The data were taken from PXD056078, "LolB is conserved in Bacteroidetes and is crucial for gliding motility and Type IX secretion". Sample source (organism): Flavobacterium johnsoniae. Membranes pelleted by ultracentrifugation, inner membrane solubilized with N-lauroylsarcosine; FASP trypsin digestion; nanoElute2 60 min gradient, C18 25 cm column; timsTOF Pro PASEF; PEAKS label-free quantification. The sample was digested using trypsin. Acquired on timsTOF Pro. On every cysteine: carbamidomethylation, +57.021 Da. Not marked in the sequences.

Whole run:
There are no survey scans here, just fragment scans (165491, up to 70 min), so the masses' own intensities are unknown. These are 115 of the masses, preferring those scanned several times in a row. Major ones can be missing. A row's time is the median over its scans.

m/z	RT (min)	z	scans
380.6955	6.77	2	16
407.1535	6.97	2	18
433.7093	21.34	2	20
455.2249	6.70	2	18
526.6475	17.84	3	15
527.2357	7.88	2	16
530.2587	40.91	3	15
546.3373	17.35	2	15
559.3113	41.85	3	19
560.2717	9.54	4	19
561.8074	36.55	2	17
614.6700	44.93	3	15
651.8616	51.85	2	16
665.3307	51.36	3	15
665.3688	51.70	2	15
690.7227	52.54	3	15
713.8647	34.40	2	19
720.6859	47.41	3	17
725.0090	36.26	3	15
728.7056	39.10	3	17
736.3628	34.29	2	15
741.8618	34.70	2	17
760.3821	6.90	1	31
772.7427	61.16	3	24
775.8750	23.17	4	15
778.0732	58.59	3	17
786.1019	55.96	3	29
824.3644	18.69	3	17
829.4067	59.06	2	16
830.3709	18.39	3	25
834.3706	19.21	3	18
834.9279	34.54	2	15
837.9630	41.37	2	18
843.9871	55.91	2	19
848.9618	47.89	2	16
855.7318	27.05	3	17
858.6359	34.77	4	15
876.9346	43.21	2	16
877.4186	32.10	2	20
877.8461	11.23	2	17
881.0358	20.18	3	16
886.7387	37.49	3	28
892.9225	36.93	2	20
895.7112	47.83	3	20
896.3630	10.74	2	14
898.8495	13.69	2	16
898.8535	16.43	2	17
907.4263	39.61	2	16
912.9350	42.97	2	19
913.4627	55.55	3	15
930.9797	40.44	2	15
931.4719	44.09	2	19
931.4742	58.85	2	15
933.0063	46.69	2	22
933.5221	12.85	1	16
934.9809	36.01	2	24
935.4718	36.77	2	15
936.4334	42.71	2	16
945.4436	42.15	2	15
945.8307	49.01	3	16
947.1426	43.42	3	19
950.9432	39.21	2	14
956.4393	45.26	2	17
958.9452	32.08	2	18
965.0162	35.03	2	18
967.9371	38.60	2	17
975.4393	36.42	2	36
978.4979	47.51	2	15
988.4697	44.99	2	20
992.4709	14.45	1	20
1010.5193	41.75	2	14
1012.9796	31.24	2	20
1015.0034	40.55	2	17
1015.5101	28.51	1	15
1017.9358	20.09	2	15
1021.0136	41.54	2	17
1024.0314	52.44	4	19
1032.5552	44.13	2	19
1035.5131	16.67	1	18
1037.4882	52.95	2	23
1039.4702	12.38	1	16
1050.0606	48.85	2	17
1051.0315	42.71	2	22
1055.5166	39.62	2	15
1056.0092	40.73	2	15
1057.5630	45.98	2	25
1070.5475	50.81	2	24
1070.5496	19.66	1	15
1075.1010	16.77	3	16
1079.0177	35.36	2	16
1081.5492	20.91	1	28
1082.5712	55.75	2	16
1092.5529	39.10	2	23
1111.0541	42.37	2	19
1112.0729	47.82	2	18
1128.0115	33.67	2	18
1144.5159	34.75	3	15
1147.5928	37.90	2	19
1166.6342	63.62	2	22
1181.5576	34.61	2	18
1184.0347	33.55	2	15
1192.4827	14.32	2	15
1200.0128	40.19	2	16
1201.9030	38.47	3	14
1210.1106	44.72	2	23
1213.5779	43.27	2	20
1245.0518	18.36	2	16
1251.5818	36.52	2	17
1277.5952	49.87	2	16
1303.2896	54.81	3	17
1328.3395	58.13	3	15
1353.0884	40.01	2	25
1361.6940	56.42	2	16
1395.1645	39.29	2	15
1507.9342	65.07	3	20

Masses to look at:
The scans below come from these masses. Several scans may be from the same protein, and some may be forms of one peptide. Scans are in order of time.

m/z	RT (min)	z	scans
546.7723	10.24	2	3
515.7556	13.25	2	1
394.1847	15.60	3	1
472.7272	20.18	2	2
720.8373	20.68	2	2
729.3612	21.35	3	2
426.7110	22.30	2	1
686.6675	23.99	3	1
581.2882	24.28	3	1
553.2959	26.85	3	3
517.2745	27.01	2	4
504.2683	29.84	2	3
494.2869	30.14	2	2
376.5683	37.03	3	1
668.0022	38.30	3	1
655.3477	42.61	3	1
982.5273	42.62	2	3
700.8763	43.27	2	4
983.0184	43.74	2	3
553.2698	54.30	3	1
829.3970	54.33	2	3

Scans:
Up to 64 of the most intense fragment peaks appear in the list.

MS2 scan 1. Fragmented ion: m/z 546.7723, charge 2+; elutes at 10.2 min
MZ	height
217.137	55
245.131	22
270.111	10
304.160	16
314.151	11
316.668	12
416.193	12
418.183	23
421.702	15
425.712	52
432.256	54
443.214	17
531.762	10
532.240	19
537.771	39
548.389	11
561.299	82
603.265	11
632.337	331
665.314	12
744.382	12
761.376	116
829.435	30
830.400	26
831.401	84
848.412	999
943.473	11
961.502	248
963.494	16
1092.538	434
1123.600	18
Match: MISEAEKER
ID confidence: very strong, 99%
Peak annotations: 304.160 is y2+, 432.256 is y3+, 561.299 is y4+, 632.337 is y5+, 316.668 is y5++, 761.376 is y6+, 848.412 is y7+, 961.502 is y8+, 245.131 is b2+, 532.240 is b5+, 830.400 is y7-H2O+, 416.193 is y7-NH3++, 943.473 is y8-H2O+, 314.151 is b3-H2O+, 217.137 is a2+, 537.771 is precursor-H2O++, 1092.538 is precursor+

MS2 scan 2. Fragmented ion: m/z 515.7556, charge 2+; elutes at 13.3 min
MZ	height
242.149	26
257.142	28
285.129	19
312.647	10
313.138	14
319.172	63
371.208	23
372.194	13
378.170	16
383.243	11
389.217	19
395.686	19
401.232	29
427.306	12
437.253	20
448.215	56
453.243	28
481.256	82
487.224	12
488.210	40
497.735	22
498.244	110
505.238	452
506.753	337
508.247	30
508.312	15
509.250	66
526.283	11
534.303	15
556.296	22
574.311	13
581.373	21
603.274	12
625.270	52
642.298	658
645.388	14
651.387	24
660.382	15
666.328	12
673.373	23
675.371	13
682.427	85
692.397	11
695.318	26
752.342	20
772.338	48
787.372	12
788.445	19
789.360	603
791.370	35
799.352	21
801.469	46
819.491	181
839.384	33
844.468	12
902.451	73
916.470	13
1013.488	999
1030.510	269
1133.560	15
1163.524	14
Match: QLFHGEGSR
ID confidence: very strong, 99%
Peak annotations: 319.172 is y3+, 448.215 is y4+, 505.238 is y5+, 642.298 is y6+, 789.360 is y7+, 902.451 is y8+, 242.149 is b2+, 389.217 is b3+, 526.283 is b4+, 487.224 is y5-H2O+, 488.210 is y5-NH3+, 625.270 is y6-NH3+, 312.647 is y6-H2O++, 313.138 is y6-NH3++, 772.338 is y7-NH3+, 371.208 is b3-H2O+, 372.194 is b3-NH3+, 509.250 is b4-NH3+, 695.318 is b6-NH3+, 752.342 is b7-NH3+, 839.384 is b8-NH3+, 506.753 is precursor-H2O++, 1030.510 is precursor+

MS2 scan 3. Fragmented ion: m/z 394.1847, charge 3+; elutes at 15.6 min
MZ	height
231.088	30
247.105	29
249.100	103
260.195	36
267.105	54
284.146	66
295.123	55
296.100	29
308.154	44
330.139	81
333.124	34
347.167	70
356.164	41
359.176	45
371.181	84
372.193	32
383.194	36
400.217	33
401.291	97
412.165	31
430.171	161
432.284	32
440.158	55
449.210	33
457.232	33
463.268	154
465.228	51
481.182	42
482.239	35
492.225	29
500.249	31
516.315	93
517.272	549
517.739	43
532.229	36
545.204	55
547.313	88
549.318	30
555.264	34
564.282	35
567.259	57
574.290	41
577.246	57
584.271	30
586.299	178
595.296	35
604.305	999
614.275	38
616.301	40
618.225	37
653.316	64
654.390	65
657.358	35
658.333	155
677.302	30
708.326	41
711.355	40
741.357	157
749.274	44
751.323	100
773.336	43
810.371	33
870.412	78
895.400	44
Match: FYEHSGIDGR
ID confidence: very strong, 99%
Peak annotations: 347.167 is y3+, 517.272 is y5+, 604.305 is y6+, 741.357 is y7+, 371.181 is y7++, 870.412 is y8+, 577.246 is b4+, 330.139 is y3-NH3+, 500.249 is y5-NH3+, 586.299 is y6-H2O+, 430.171 is int(YEH)

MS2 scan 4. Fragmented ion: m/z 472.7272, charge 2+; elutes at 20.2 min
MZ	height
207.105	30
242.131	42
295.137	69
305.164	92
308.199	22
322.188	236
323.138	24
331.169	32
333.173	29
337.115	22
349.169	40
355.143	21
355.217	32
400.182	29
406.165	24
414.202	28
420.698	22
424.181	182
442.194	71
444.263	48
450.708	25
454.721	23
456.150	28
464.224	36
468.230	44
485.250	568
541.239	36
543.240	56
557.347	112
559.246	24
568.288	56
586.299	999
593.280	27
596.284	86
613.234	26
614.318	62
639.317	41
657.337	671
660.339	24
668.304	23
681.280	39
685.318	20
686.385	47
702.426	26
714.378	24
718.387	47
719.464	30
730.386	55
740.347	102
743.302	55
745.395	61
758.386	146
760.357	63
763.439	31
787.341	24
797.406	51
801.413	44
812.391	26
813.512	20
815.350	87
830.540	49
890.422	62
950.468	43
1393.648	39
Match: EGTATYFR
ID confidence: very strong, 99%
Peak annotations: 322.188 is y2+, 485.250 is y3+, 586.299 is y4+, 657.337 is y5+, 758.386 is y6+, 305.164 is y2-NH3+, 468.230 is y3-NH3+, 568.288 is y4-H2O+, 442.194 is b5-H2O+

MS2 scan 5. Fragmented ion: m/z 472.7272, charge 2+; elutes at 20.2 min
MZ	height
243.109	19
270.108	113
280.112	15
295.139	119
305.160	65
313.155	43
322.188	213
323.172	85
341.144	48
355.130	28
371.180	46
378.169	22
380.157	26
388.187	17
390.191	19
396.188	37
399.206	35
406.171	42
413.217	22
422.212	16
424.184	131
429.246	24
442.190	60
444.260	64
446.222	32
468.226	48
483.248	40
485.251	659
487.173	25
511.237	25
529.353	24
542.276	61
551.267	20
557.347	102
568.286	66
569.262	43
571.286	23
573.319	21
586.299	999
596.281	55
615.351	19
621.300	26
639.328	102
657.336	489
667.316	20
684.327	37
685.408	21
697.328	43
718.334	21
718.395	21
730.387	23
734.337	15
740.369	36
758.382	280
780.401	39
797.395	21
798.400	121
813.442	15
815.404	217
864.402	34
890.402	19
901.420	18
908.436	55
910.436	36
Same precursor as scan 4 and at about the same time. Recurring here: that scan's y2+, y3+, y4+, y5+ and y6+.
Match: EGTATYFR
ID confidence: very strong, 99%
Peak annotations: 322.188 is y2+, 485.251 is y3+, 586.299 is y4+, 657.336 is y5+, 758.382 is y6+, 815.404 is y7+, 305.160 is y2-NH3+, 468.226 is y3-NH3+, 568.286 is y4-H2O+, 639.328 is y5-H2O+, 740.369 is y6-H2O+, 371.180 is y6-NH3++, 797.395 is y7-H2O+, 270.108 is b3-H2O+, 341.144 is b4-H2O+, 442.190 is b5-H2O+

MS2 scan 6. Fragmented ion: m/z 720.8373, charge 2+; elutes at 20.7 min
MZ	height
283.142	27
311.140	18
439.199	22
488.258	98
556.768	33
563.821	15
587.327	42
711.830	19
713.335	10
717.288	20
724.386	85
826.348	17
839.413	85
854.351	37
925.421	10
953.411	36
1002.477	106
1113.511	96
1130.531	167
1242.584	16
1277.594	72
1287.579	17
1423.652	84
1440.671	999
Match: YFQYDHVGQGAR
ID confidence: very strong, 99%
Peak annotations: 488.258 is y5+, 587.327 is y6+, 724.386 is y7+, 839.413 is y8+, 1002.477 is y9+, 1130.531 is y10+, 1277.594 is y11+, 311.140 is b2+, 439.199 is b3+, 717.288 is b5+, 854.351 is b6+, 953.411 is b7+, 1113.511 is y10-NH3+, 556.768 is y10-H2O++, 283.142 is a2+, 826.348 is a6+, 925.421 is a7+, 711.830 is precursor-H2O++, 1440.671 is precursor+

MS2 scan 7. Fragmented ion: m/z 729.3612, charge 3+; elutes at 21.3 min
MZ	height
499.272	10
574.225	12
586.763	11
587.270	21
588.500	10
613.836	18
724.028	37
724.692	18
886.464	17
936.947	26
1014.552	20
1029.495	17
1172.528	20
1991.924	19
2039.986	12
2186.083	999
Match: KWVTENKKPDGSDYDIYK
ID confidence: strong, 90%
Peak annotations: 1172.528 is y10+, 586.763 is y10++, 1029.495 is y17++, 886.464 is b7+, 613.836 is b10++, 2039.986 is b17+, 499.272 is b8-NH3++, 2186.083 is precursor+

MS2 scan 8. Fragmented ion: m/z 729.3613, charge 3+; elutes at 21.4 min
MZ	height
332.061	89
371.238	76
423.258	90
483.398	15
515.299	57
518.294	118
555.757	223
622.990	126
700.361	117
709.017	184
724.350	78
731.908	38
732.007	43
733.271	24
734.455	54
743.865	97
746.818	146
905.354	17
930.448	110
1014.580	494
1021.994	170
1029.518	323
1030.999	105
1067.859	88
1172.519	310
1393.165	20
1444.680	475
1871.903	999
Match: KWVTENKKPDGSDYDIYK
ID confidence: weak, 60%
Other contenders: other (weak, 40%)
Peak annotations: 423.258 is y3+, 1172.519 is y10+, 1871.903 is y16+, 515.299 is b4+, 1014.580 is b8+, 930.448 is b16-NH3++, 371.238 is int(NKK)

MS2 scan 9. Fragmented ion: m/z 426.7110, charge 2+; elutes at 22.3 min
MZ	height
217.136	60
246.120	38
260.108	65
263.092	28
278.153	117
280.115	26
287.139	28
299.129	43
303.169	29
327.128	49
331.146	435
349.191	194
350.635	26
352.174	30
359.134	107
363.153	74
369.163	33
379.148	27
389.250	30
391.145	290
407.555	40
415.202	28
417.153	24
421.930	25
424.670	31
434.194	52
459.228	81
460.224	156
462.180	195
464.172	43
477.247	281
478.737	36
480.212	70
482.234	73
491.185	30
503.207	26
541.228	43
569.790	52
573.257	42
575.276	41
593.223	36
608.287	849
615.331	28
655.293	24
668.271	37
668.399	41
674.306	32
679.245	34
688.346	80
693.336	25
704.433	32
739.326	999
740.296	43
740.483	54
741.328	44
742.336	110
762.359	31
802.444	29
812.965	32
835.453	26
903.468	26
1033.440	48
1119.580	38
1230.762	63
Match: IMMQAMK
ID confidence: very strong, 99%
Peak annotations: 278.153 is y2+, 349.191 is y3+, 477.247 is y4+, 608.287 is y5+, 739.326 is y6+, 460.224 is y4-NH3+, 217.136 is a2+, 260.108 is int(MQ), 391.145 is int(MMQ), 462.180 is int(MMQA)

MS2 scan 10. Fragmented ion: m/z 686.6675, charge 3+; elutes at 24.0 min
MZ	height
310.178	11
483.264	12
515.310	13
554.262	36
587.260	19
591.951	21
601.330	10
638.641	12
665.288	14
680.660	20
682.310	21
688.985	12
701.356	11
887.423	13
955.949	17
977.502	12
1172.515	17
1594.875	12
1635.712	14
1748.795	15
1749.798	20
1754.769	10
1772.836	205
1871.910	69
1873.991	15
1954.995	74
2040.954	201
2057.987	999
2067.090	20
Match: WVTENKKPDGSDYDIYK
ID confidence: strong, 90%
Peak annotations: 310.178 is y2+, 701.356 is y5+, 1172.515 is y10+, 1772.836 is y15+, 1871.910 is y16+, 1635.712 is b14+, 1748.795 is b15+, 483.264 is b8-H2O++, 680.660 is precursor-H2O+++, 2057.987 is precursor+, 1749.798 is b15+ M+1

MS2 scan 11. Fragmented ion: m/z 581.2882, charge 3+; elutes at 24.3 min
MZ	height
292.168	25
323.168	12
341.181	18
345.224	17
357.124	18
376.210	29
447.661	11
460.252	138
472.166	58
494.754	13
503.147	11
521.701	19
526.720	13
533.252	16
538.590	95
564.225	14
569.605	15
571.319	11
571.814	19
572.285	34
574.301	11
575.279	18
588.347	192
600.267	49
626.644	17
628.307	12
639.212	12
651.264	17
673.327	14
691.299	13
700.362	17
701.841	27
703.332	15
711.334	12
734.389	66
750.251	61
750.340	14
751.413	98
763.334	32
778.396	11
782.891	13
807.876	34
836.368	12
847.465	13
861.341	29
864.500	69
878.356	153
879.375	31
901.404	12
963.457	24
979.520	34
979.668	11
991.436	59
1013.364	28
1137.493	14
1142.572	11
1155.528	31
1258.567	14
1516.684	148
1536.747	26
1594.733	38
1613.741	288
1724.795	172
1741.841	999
Match: KPDGSDYDIYKDGLR
ID confidence: very strong, 99%
Peak annotations: 345.224 is y3+, 460.252 is y4+, 588.347 is y5+, 751.413 is y6+, 376.210 is y6++, 864.500 is y7+, 979.520 is y8+, 1142.572 is y9+, 1516.684 is y13+, 1613.741 is y14+, 538.590 is y14+++, 341.181 is b3+, 600.267 is b6+, 763.334 is b7+, 878.356 is b8+, 991.436 is b9+, 571.319 is y5-NH3+, 734.389 is y6-NH3+, 847.465 is y7-NH3+, 750.340 is y13-NH3++, 323.168 is b3-H2O+, 861.341 is b8-NH3+, 1137.493 is b10-NH3+, 575.279 is precursor-H2O+++, 1741.841 is precursor+, 292.168 is int(YK), 472.166 is int(PDGSD)

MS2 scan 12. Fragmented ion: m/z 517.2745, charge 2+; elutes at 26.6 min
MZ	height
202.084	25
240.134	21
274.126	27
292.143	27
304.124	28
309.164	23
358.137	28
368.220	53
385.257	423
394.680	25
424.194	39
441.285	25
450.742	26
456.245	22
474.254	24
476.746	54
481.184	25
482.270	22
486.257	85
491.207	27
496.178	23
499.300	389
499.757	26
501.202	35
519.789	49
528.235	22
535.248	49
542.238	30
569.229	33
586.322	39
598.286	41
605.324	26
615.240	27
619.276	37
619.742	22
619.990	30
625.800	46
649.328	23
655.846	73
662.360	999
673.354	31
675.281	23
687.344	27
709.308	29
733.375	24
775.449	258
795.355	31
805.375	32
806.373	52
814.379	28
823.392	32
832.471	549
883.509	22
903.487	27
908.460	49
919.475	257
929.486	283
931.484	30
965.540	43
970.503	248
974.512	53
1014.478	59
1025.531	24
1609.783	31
Match: NSGLYNPIR
ID confidence: very strong, 99%
Peak annotations: 385.257 is y3+, 499.300 is y4+, 662.360 is y5+, 775.449 is y6+, 832.471 is y7+, 202.084 is b2+, 535.248 is b5+, 482.270 is y4-NH3+

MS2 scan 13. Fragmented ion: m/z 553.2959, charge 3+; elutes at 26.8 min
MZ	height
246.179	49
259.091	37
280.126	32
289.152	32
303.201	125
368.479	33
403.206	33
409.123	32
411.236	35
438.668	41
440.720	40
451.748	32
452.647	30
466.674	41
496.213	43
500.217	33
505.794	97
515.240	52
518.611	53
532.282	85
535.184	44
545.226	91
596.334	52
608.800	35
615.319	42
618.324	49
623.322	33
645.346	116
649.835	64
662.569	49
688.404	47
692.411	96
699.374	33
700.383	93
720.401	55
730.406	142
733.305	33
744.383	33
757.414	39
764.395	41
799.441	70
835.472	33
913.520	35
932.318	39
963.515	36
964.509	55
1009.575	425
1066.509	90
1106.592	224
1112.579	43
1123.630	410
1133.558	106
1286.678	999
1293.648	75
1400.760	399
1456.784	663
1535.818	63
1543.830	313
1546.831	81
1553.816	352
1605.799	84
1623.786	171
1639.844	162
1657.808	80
Against scan 12, this peptide measures about 624.33 Da heavier. Moved by the same mass: scan 12's y3+ to 1009.575 (y9+ here), y4+ to 1123.630 (y10+ here), y5+ to 1286.678 (y11+ here), y7+ to 1456.784 (y13+ here).
Match: NSGLYNPIRNPEGVK
ID confidence: very strong, 99%
Peak annotations: 246.179 is y2+, 303.201 is y3+, 799.441 is y7+, 1009.575 is y9+, 1123.630 is y10+, 1286.678 is y11+, 700.383 is y12++, 1456.784 is y13+, 1543.830 is y14+, 1106.592 is y10-NH3+

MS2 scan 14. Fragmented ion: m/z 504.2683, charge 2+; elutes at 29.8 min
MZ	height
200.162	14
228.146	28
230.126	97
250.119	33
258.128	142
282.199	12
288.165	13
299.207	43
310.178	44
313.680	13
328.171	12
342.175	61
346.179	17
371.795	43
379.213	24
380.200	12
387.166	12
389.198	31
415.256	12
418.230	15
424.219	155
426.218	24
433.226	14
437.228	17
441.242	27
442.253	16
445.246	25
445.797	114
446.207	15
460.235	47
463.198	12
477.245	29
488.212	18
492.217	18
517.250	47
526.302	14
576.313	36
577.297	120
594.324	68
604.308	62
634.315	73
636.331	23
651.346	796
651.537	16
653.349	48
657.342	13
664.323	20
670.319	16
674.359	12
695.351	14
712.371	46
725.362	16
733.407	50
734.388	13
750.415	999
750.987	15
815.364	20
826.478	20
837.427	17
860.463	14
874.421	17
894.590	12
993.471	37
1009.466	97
Match: AWVGGINYK
ID confidence: very strong, 99%
Peak annotations: 310.178 is y2+, 424.219 is y3+, 594.324 is y5+, 651.346 is y6+, 750.415 is y7+, 577.297 is y5-NH3+, 634.315 is y6-NH3+, 460.235 is y8-NH3++, 230.126 is a2+, 342.175 is int(GGIN)

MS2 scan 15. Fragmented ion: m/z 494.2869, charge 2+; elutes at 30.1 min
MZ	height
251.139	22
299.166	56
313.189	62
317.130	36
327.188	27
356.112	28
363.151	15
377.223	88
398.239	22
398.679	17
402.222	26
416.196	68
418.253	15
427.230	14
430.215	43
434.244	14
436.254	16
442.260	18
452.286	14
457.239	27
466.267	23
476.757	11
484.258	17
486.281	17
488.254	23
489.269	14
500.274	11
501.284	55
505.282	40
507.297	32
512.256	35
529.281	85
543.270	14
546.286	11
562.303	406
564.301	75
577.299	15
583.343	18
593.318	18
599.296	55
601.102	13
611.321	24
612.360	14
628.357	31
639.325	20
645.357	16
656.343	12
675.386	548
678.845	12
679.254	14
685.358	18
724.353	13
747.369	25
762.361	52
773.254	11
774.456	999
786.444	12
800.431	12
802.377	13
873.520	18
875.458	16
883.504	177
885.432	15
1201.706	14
Match: NVVLGQMVK
ID confidence: very strong, 99%
Peak annotations: 377.223 is y3+, 505.282 is y4+, 562.303 is y5+, 675.386 is y6+, 774.456 is y7+, 873.520 is y8+, 313.189 is b3+, 488.254 is y4-NH3+, 466.267 is b5-NH3+, 317.130 is int(GQM), 398.239 is int(VLGQ), 416.196 is int(GQMV), 430.215 is int(LGQM)

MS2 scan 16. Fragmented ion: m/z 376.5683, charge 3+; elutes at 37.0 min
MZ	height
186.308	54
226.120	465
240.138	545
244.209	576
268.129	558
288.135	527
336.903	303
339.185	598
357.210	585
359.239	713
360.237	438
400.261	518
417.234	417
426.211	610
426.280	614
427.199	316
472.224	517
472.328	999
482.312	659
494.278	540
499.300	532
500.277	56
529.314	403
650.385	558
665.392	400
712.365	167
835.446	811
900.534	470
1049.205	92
Match: VKEWIIAIR
ID confidence: very strong, 98%
Peak annotations: 359.239 is y3+, 472.328 is y4+, 900.534 is y7+, 357.210 is b3+

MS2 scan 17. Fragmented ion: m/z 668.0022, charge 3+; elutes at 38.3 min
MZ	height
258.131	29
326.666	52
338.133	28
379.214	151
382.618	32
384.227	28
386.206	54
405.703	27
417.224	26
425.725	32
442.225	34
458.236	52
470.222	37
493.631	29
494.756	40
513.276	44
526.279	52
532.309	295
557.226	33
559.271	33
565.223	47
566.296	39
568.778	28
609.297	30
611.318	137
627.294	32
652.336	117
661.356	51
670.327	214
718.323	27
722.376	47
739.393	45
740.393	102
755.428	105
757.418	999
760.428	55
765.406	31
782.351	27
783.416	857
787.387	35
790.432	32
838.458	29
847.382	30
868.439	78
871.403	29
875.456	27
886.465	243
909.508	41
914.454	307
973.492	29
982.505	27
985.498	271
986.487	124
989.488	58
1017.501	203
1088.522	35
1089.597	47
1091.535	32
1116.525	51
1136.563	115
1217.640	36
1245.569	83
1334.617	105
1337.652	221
Match: HFLQSGLMAMEPQTGNIK
ID confidence: strong, 90%
Peak annotations: 532.309 is y5+, 757.418 is y7+, 379.214 is y7++, 886.465 is y8+, 1017.501 is y9+, 1088.522 is y10+, 526.279 is b4+, 670.327 is b6+, 783.416 is b7+, 914.454 is b8+, 985.498 is b9+, 1116.525 is b10+, 1245.569 is b11+, 740.393 is y7-NH3+, 868.439 is y8-H2O+, 326.666 is b6-H2O++, 765.406 is b7-H2O+, 386.206 is int(LQSG), 611.318 is int(PQTGNI)

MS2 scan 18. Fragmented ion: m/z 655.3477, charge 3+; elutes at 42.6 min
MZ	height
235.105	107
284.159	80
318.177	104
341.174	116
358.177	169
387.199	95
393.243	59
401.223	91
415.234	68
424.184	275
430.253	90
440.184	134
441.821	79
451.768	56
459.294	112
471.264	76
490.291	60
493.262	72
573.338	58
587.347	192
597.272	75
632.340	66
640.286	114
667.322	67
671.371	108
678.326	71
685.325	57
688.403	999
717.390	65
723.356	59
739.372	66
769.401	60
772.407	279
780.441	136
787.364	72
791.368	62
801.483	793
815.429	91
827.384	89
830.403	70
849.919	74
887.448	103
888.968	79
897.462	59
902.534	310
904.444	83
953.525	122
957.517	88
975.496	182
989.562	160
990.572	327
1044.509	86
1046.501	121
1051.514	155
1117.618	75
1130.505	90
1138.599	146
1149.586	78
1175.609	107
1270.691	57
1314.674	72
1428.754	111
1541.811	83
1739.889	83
Match: AVFSLGTNGGASTLTQQLAK
ID confidence: strong, 90%
Peak annotations: 459.294 is y4+, 587.347 is y5+, 688.403 is y6+, 801.483 is y7+, 902.534 is y8+, 451.768 is y8++, 989.562 is y9+, 1117.618 is y11+, 897.462 is y18++, 318.177 is b3+, 904.444 is b10+, 975.496 is b11+, 671.371 is y6-NH3+, 1270.691 is y13-H2O+, 1428.754 is y15-H2O+, 1541.811 is y16-H2O+, 815.429 is y17-NH3++, 888.968 is y18-NH3++, 387.199 is b4-H2O+, 772.407 is b8-H2O+, 830.403 is b9-NH3+, 1044.509 is b12-H2O+

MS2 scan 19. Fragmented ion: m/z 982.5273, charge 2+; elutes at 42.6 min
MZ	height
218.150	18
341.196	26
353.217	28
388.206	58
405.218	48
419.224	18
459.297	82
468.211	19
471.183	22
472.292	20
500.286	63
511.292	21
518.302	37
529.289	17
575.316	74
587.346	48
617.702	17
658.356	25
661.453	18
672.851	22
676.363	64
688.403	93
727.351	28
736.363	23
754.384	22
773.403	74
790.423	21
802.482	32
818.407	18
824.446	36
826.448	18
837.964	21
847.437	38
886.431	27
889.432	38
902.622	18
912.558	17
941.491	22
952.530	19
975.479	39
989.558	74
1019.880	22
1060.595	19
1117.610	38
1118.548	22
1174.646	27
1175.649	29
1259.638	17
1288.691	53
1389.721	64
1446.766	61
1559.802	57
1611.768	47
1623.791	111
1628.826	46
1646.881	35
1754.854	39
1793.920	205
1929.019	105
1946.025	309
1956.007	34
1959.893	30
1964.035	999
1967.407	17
The same neutral mass as scan 18, at another charge and at about the same time. Recurring here: scan 18's b11+, y4+, y5+, y6+, y9+ and y11+.
Match: AVFSLGTNGGASTLTQQLAK
ID confidence: very strong, 99%
Peak annotations: 218.150 is y2+, 459.297 is y4+, 587.346 is y5+, 688.403 is y6+, 989.558 is y9+, 1060.595 is y10+, 1117.610 is y11+, 1174.646 is y12+, 1288.691 is y13+, 1389.721 is y14+, 1446.766 is y15+, 1646.881 is y17+, 1793.920 is y18+, 405.218 is b4+, 518.302 is b5+, 575.316 is b6+, 676.363 is b7+, 790.423 is b8+, 847.437 is b9+, 975.479 is b11+, 500.286 is b5-H2O+, 658.356 is b7-H2O+, 886.431 is b10-H2O+, 1259.638 is b14-NH3+, 1175.649 is y12+ M+1

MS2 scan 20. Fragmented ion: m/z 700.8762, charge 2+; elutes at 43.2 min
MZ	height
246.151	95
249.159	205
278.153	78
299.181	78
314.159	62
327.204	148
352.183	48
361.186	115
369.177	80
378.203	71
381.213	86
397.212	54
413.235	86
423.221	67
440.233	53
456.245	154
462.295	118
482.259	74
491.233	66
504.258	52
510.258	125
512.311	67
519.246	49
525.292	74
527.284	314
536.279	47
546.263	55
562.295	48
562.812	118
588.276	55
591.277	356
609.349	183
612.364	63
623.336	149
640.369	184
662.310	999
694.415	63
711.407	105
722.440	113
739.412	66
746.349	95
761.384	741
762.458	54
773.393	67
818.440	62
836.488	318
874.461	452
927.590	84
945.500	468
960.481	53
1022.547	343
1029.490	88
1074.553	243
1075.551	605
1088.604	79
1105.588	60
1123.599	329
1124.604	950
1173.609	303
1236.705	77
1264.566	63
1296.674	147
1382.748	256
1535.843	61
Match: NLVEALVATEDAR
ID confidence: very strong, 99%
Peak annotations: 361.186 is y3+, 591.277 is y5+, 662.310 is y6+, 761.384 is y7+, 874.461 is y8+, 945.500 is y9+, 1074.553 is y10+, 1173.609 is y11+, 327.204 is b3+, 456.245 is b4+, 527.284 is b5+, 640.369 is b6+, 510.258 is b5-NH3+, 623.336 is b6-NH3+, 1022.547 is b10-H2O+

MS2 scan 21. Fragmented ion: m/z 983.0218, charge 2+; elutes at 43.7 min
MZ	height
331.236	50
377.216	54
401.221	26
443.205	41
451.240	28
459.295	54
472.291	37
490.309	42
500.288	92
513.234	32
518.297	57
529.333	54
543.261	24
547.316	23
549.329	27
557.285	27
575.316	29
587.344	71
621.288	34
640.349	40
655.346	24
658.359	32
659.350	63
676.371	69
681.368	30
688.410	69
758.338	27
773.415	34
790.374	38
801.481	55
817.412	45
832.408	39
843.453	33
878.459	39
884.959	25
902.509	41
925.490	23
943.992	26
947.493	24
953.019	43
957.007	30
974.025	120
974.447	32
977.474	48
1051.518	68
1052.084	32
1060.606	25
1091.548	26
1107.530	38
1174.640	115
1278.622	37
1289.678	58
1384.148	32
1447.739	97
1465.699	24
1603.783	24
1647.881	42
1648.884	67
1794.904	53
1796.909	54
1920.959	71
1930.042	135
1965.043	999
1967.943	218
Against scan 19, the neutral mass is about 0.99 Da heavier. The peaks in common include scan 19's b5+, b6+, b7+, y4+, y5+, y6+, y10+ and y12+. Shifted by that mass: scan 19's y13+ to 1289.678, y15+ to 1447.739, y17+ to 1647.881, y18+ to 1794.904.
Match: AVFSLGTN(+0.98)GGASTLTQQLAK
ID confidence: very strong, 99%
Peak annotations: 331.236 is y3+, 459.295 is y4+, 587.344 is y5+, 688.410 is y6+, 801.481 is y7+, 1060.606 is y10+, 1174.640 is y12+, 1289.678 is y13+, 1447.739 is y15+, 1647.881 is y17+, 1794.904 is y18+, 947.493 is y19++, 518.297 is b5+, 575.316 is b6+, 676.371 is b7+, 500.288 is b5-H2O+, 658.359 is b7-H2O+, 974.025 is precursor-H2O++, 1648.884 is y17+ M+1

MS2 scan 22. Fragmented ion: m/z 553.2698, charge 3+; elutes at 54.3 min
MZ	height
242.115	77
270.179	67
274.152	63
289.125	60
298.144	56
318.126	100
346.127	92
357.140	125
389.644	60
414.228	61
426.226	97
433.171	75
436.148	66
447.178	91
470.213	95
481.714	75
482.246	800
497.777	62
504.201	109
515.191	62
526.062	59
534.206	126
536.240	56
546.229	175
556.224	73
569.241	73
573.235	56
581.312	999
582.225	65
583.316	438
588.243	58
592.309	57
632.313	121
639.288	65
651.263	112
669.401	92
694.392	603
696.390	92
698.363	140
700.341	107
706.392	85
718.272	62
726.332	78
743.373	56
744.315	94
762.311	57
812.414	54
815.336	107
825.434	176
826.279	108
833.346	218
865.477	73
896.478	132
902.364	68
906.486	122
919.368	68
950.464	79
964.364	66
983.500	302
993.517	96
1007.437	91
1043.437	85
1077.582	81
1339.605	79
Match: DLTTDESAMLVGMFK
ID confidence: strong, 90%
Peak annotations: 482.246 is y4+, 581.312 is y5+, 694.392 is y6+, 825.434 is y7+, 896.478 is y8+, 983.500 is y9+, 762.311 is b7+, 833.346 is b8+, 744.315 is b7-H2O+, 815.336 is b8-H2O+, 270.179 is int(LVG), 318.126 is int(TTD)

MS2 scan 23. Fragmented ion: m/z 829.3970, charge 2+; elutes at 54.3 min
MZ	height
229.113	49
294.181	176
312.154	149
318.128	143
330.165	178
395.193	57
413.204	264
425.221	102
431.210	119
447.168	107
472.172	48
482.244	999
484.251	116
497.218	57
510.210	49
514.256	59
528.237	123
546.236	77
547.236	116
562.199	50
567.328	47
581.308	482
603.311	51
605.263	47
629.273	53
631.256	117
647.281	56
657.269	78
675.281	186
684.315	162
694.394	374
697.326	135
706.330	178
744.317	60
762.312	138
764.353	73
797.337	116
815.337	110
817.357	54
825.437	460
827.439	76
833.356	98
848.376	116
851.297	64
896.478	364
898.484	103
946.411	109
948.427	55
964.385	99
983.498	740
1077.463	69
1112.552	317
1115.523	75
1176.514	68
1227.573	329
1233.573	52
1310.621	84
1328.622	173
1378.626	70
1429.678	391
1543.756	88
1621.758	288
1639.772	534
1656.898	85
The same neutral mass as scan 22, in a different charge state and at about the same time. Shared peaks include scan 22's b7+, b8+, y4+, y5+, y6+, y7+, y8+ and y9+.
Match: DLTTDESAMLVGMFK
ID confidence: very strong, 99%
Peak annotations: 294.181 is y2+, 425.221 is y3+, 482.244 is y4+, 581.308 is y5+, 694.394 is y6+, 825.437 is y7+, 896.478 is y8+, 983.498 is y9+, 1112.552 is y10+, 1227.573 is y11+, 1328.622 is y12+, 1429.678 is y13+, 330.165 is b3+, 431.210 is b4+, 546.236 is b5+, 675.281 is b6+, 762.312 is b7+, 833.356 is b8+, 964.385 is b9+, 1077.463 is b10+, 1233.573 is b12+, 1310.621 is y12-H2O+, 706.330 is y13-H2O++, 312.154 is b3-H2O+, 413.204 is b4-H2O+, 528.237 is b5-H2O+, 657.269 is b6-H2O+, 744.317 is b7-H2O+, 815.337 is b8-H2O+, 318.128 is int(TTD), 447.168 is int(TTDE)

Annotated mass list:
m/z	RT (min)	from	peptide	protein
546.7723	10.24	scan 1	MISEAEKER	mrcA
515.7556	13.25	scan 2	QLFHGEGSR	mrcA
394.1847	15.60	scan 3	FYEHSGIDGR	mrcA
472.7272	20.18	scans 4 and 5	EGTATYFR	mrcA
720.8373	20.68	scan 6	YFQYDHVGQGAR	mrcA
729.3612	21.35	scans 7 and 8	KWVTENKKPDGSDYDIYK	mrcA
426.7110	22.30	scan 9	IMMQAMK	mrcA
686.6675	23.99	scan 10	WVTENKKPDGSDYDIYK	mrcA
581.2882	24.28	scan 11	KPDGSDYDIYKDGLR	mrcA
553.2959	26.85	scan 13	NSGLYNPIRNPEGVK	mrcA
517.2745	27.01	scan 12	NSGLYNPIR	mrcA
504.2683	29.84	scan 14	AWVGGINYK	mrcA
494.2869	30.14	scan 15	NVVLGQMVK	mrcA
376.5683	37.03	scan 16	VKEWIIAIR	mrcA
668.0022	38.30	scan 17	HFLQSGLMAMEPQTGNIK	mrcA
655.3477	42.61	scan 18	AVFSLGTNGGASTLTQQLAK	mrcA
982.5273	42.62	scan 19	AVFSLGTNGGASTLTQQLAK	mrcA
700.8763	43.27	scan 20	NLVEALVATEDAR	mrcA
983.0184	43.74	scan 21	AVFSLGTN(+0.98)GGASTLTQQLAK	mrcA
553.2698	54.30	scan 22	DLTTDESAMLVGMFK	mrcA
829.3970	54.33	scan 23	DLTTDESAMLVGMFK	mrcA

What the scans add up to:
- Scans 1, 2, 3, 4, 5, 6, 7, 9, 10, 11, 12, 13, 14, 15, 16, 17, 18, 19, 20, 21, 22 and 23: 18 peptides of Penicillin-binding protein 1A (mrcA, Q8KRN9). These scans cover residues 92-114, 119-147, 157-165, 206-235, 239-247, 250-258, 275-282, 291-312, 363-369 and 421-459 of its 768 residues. Scan 8 may belong here too.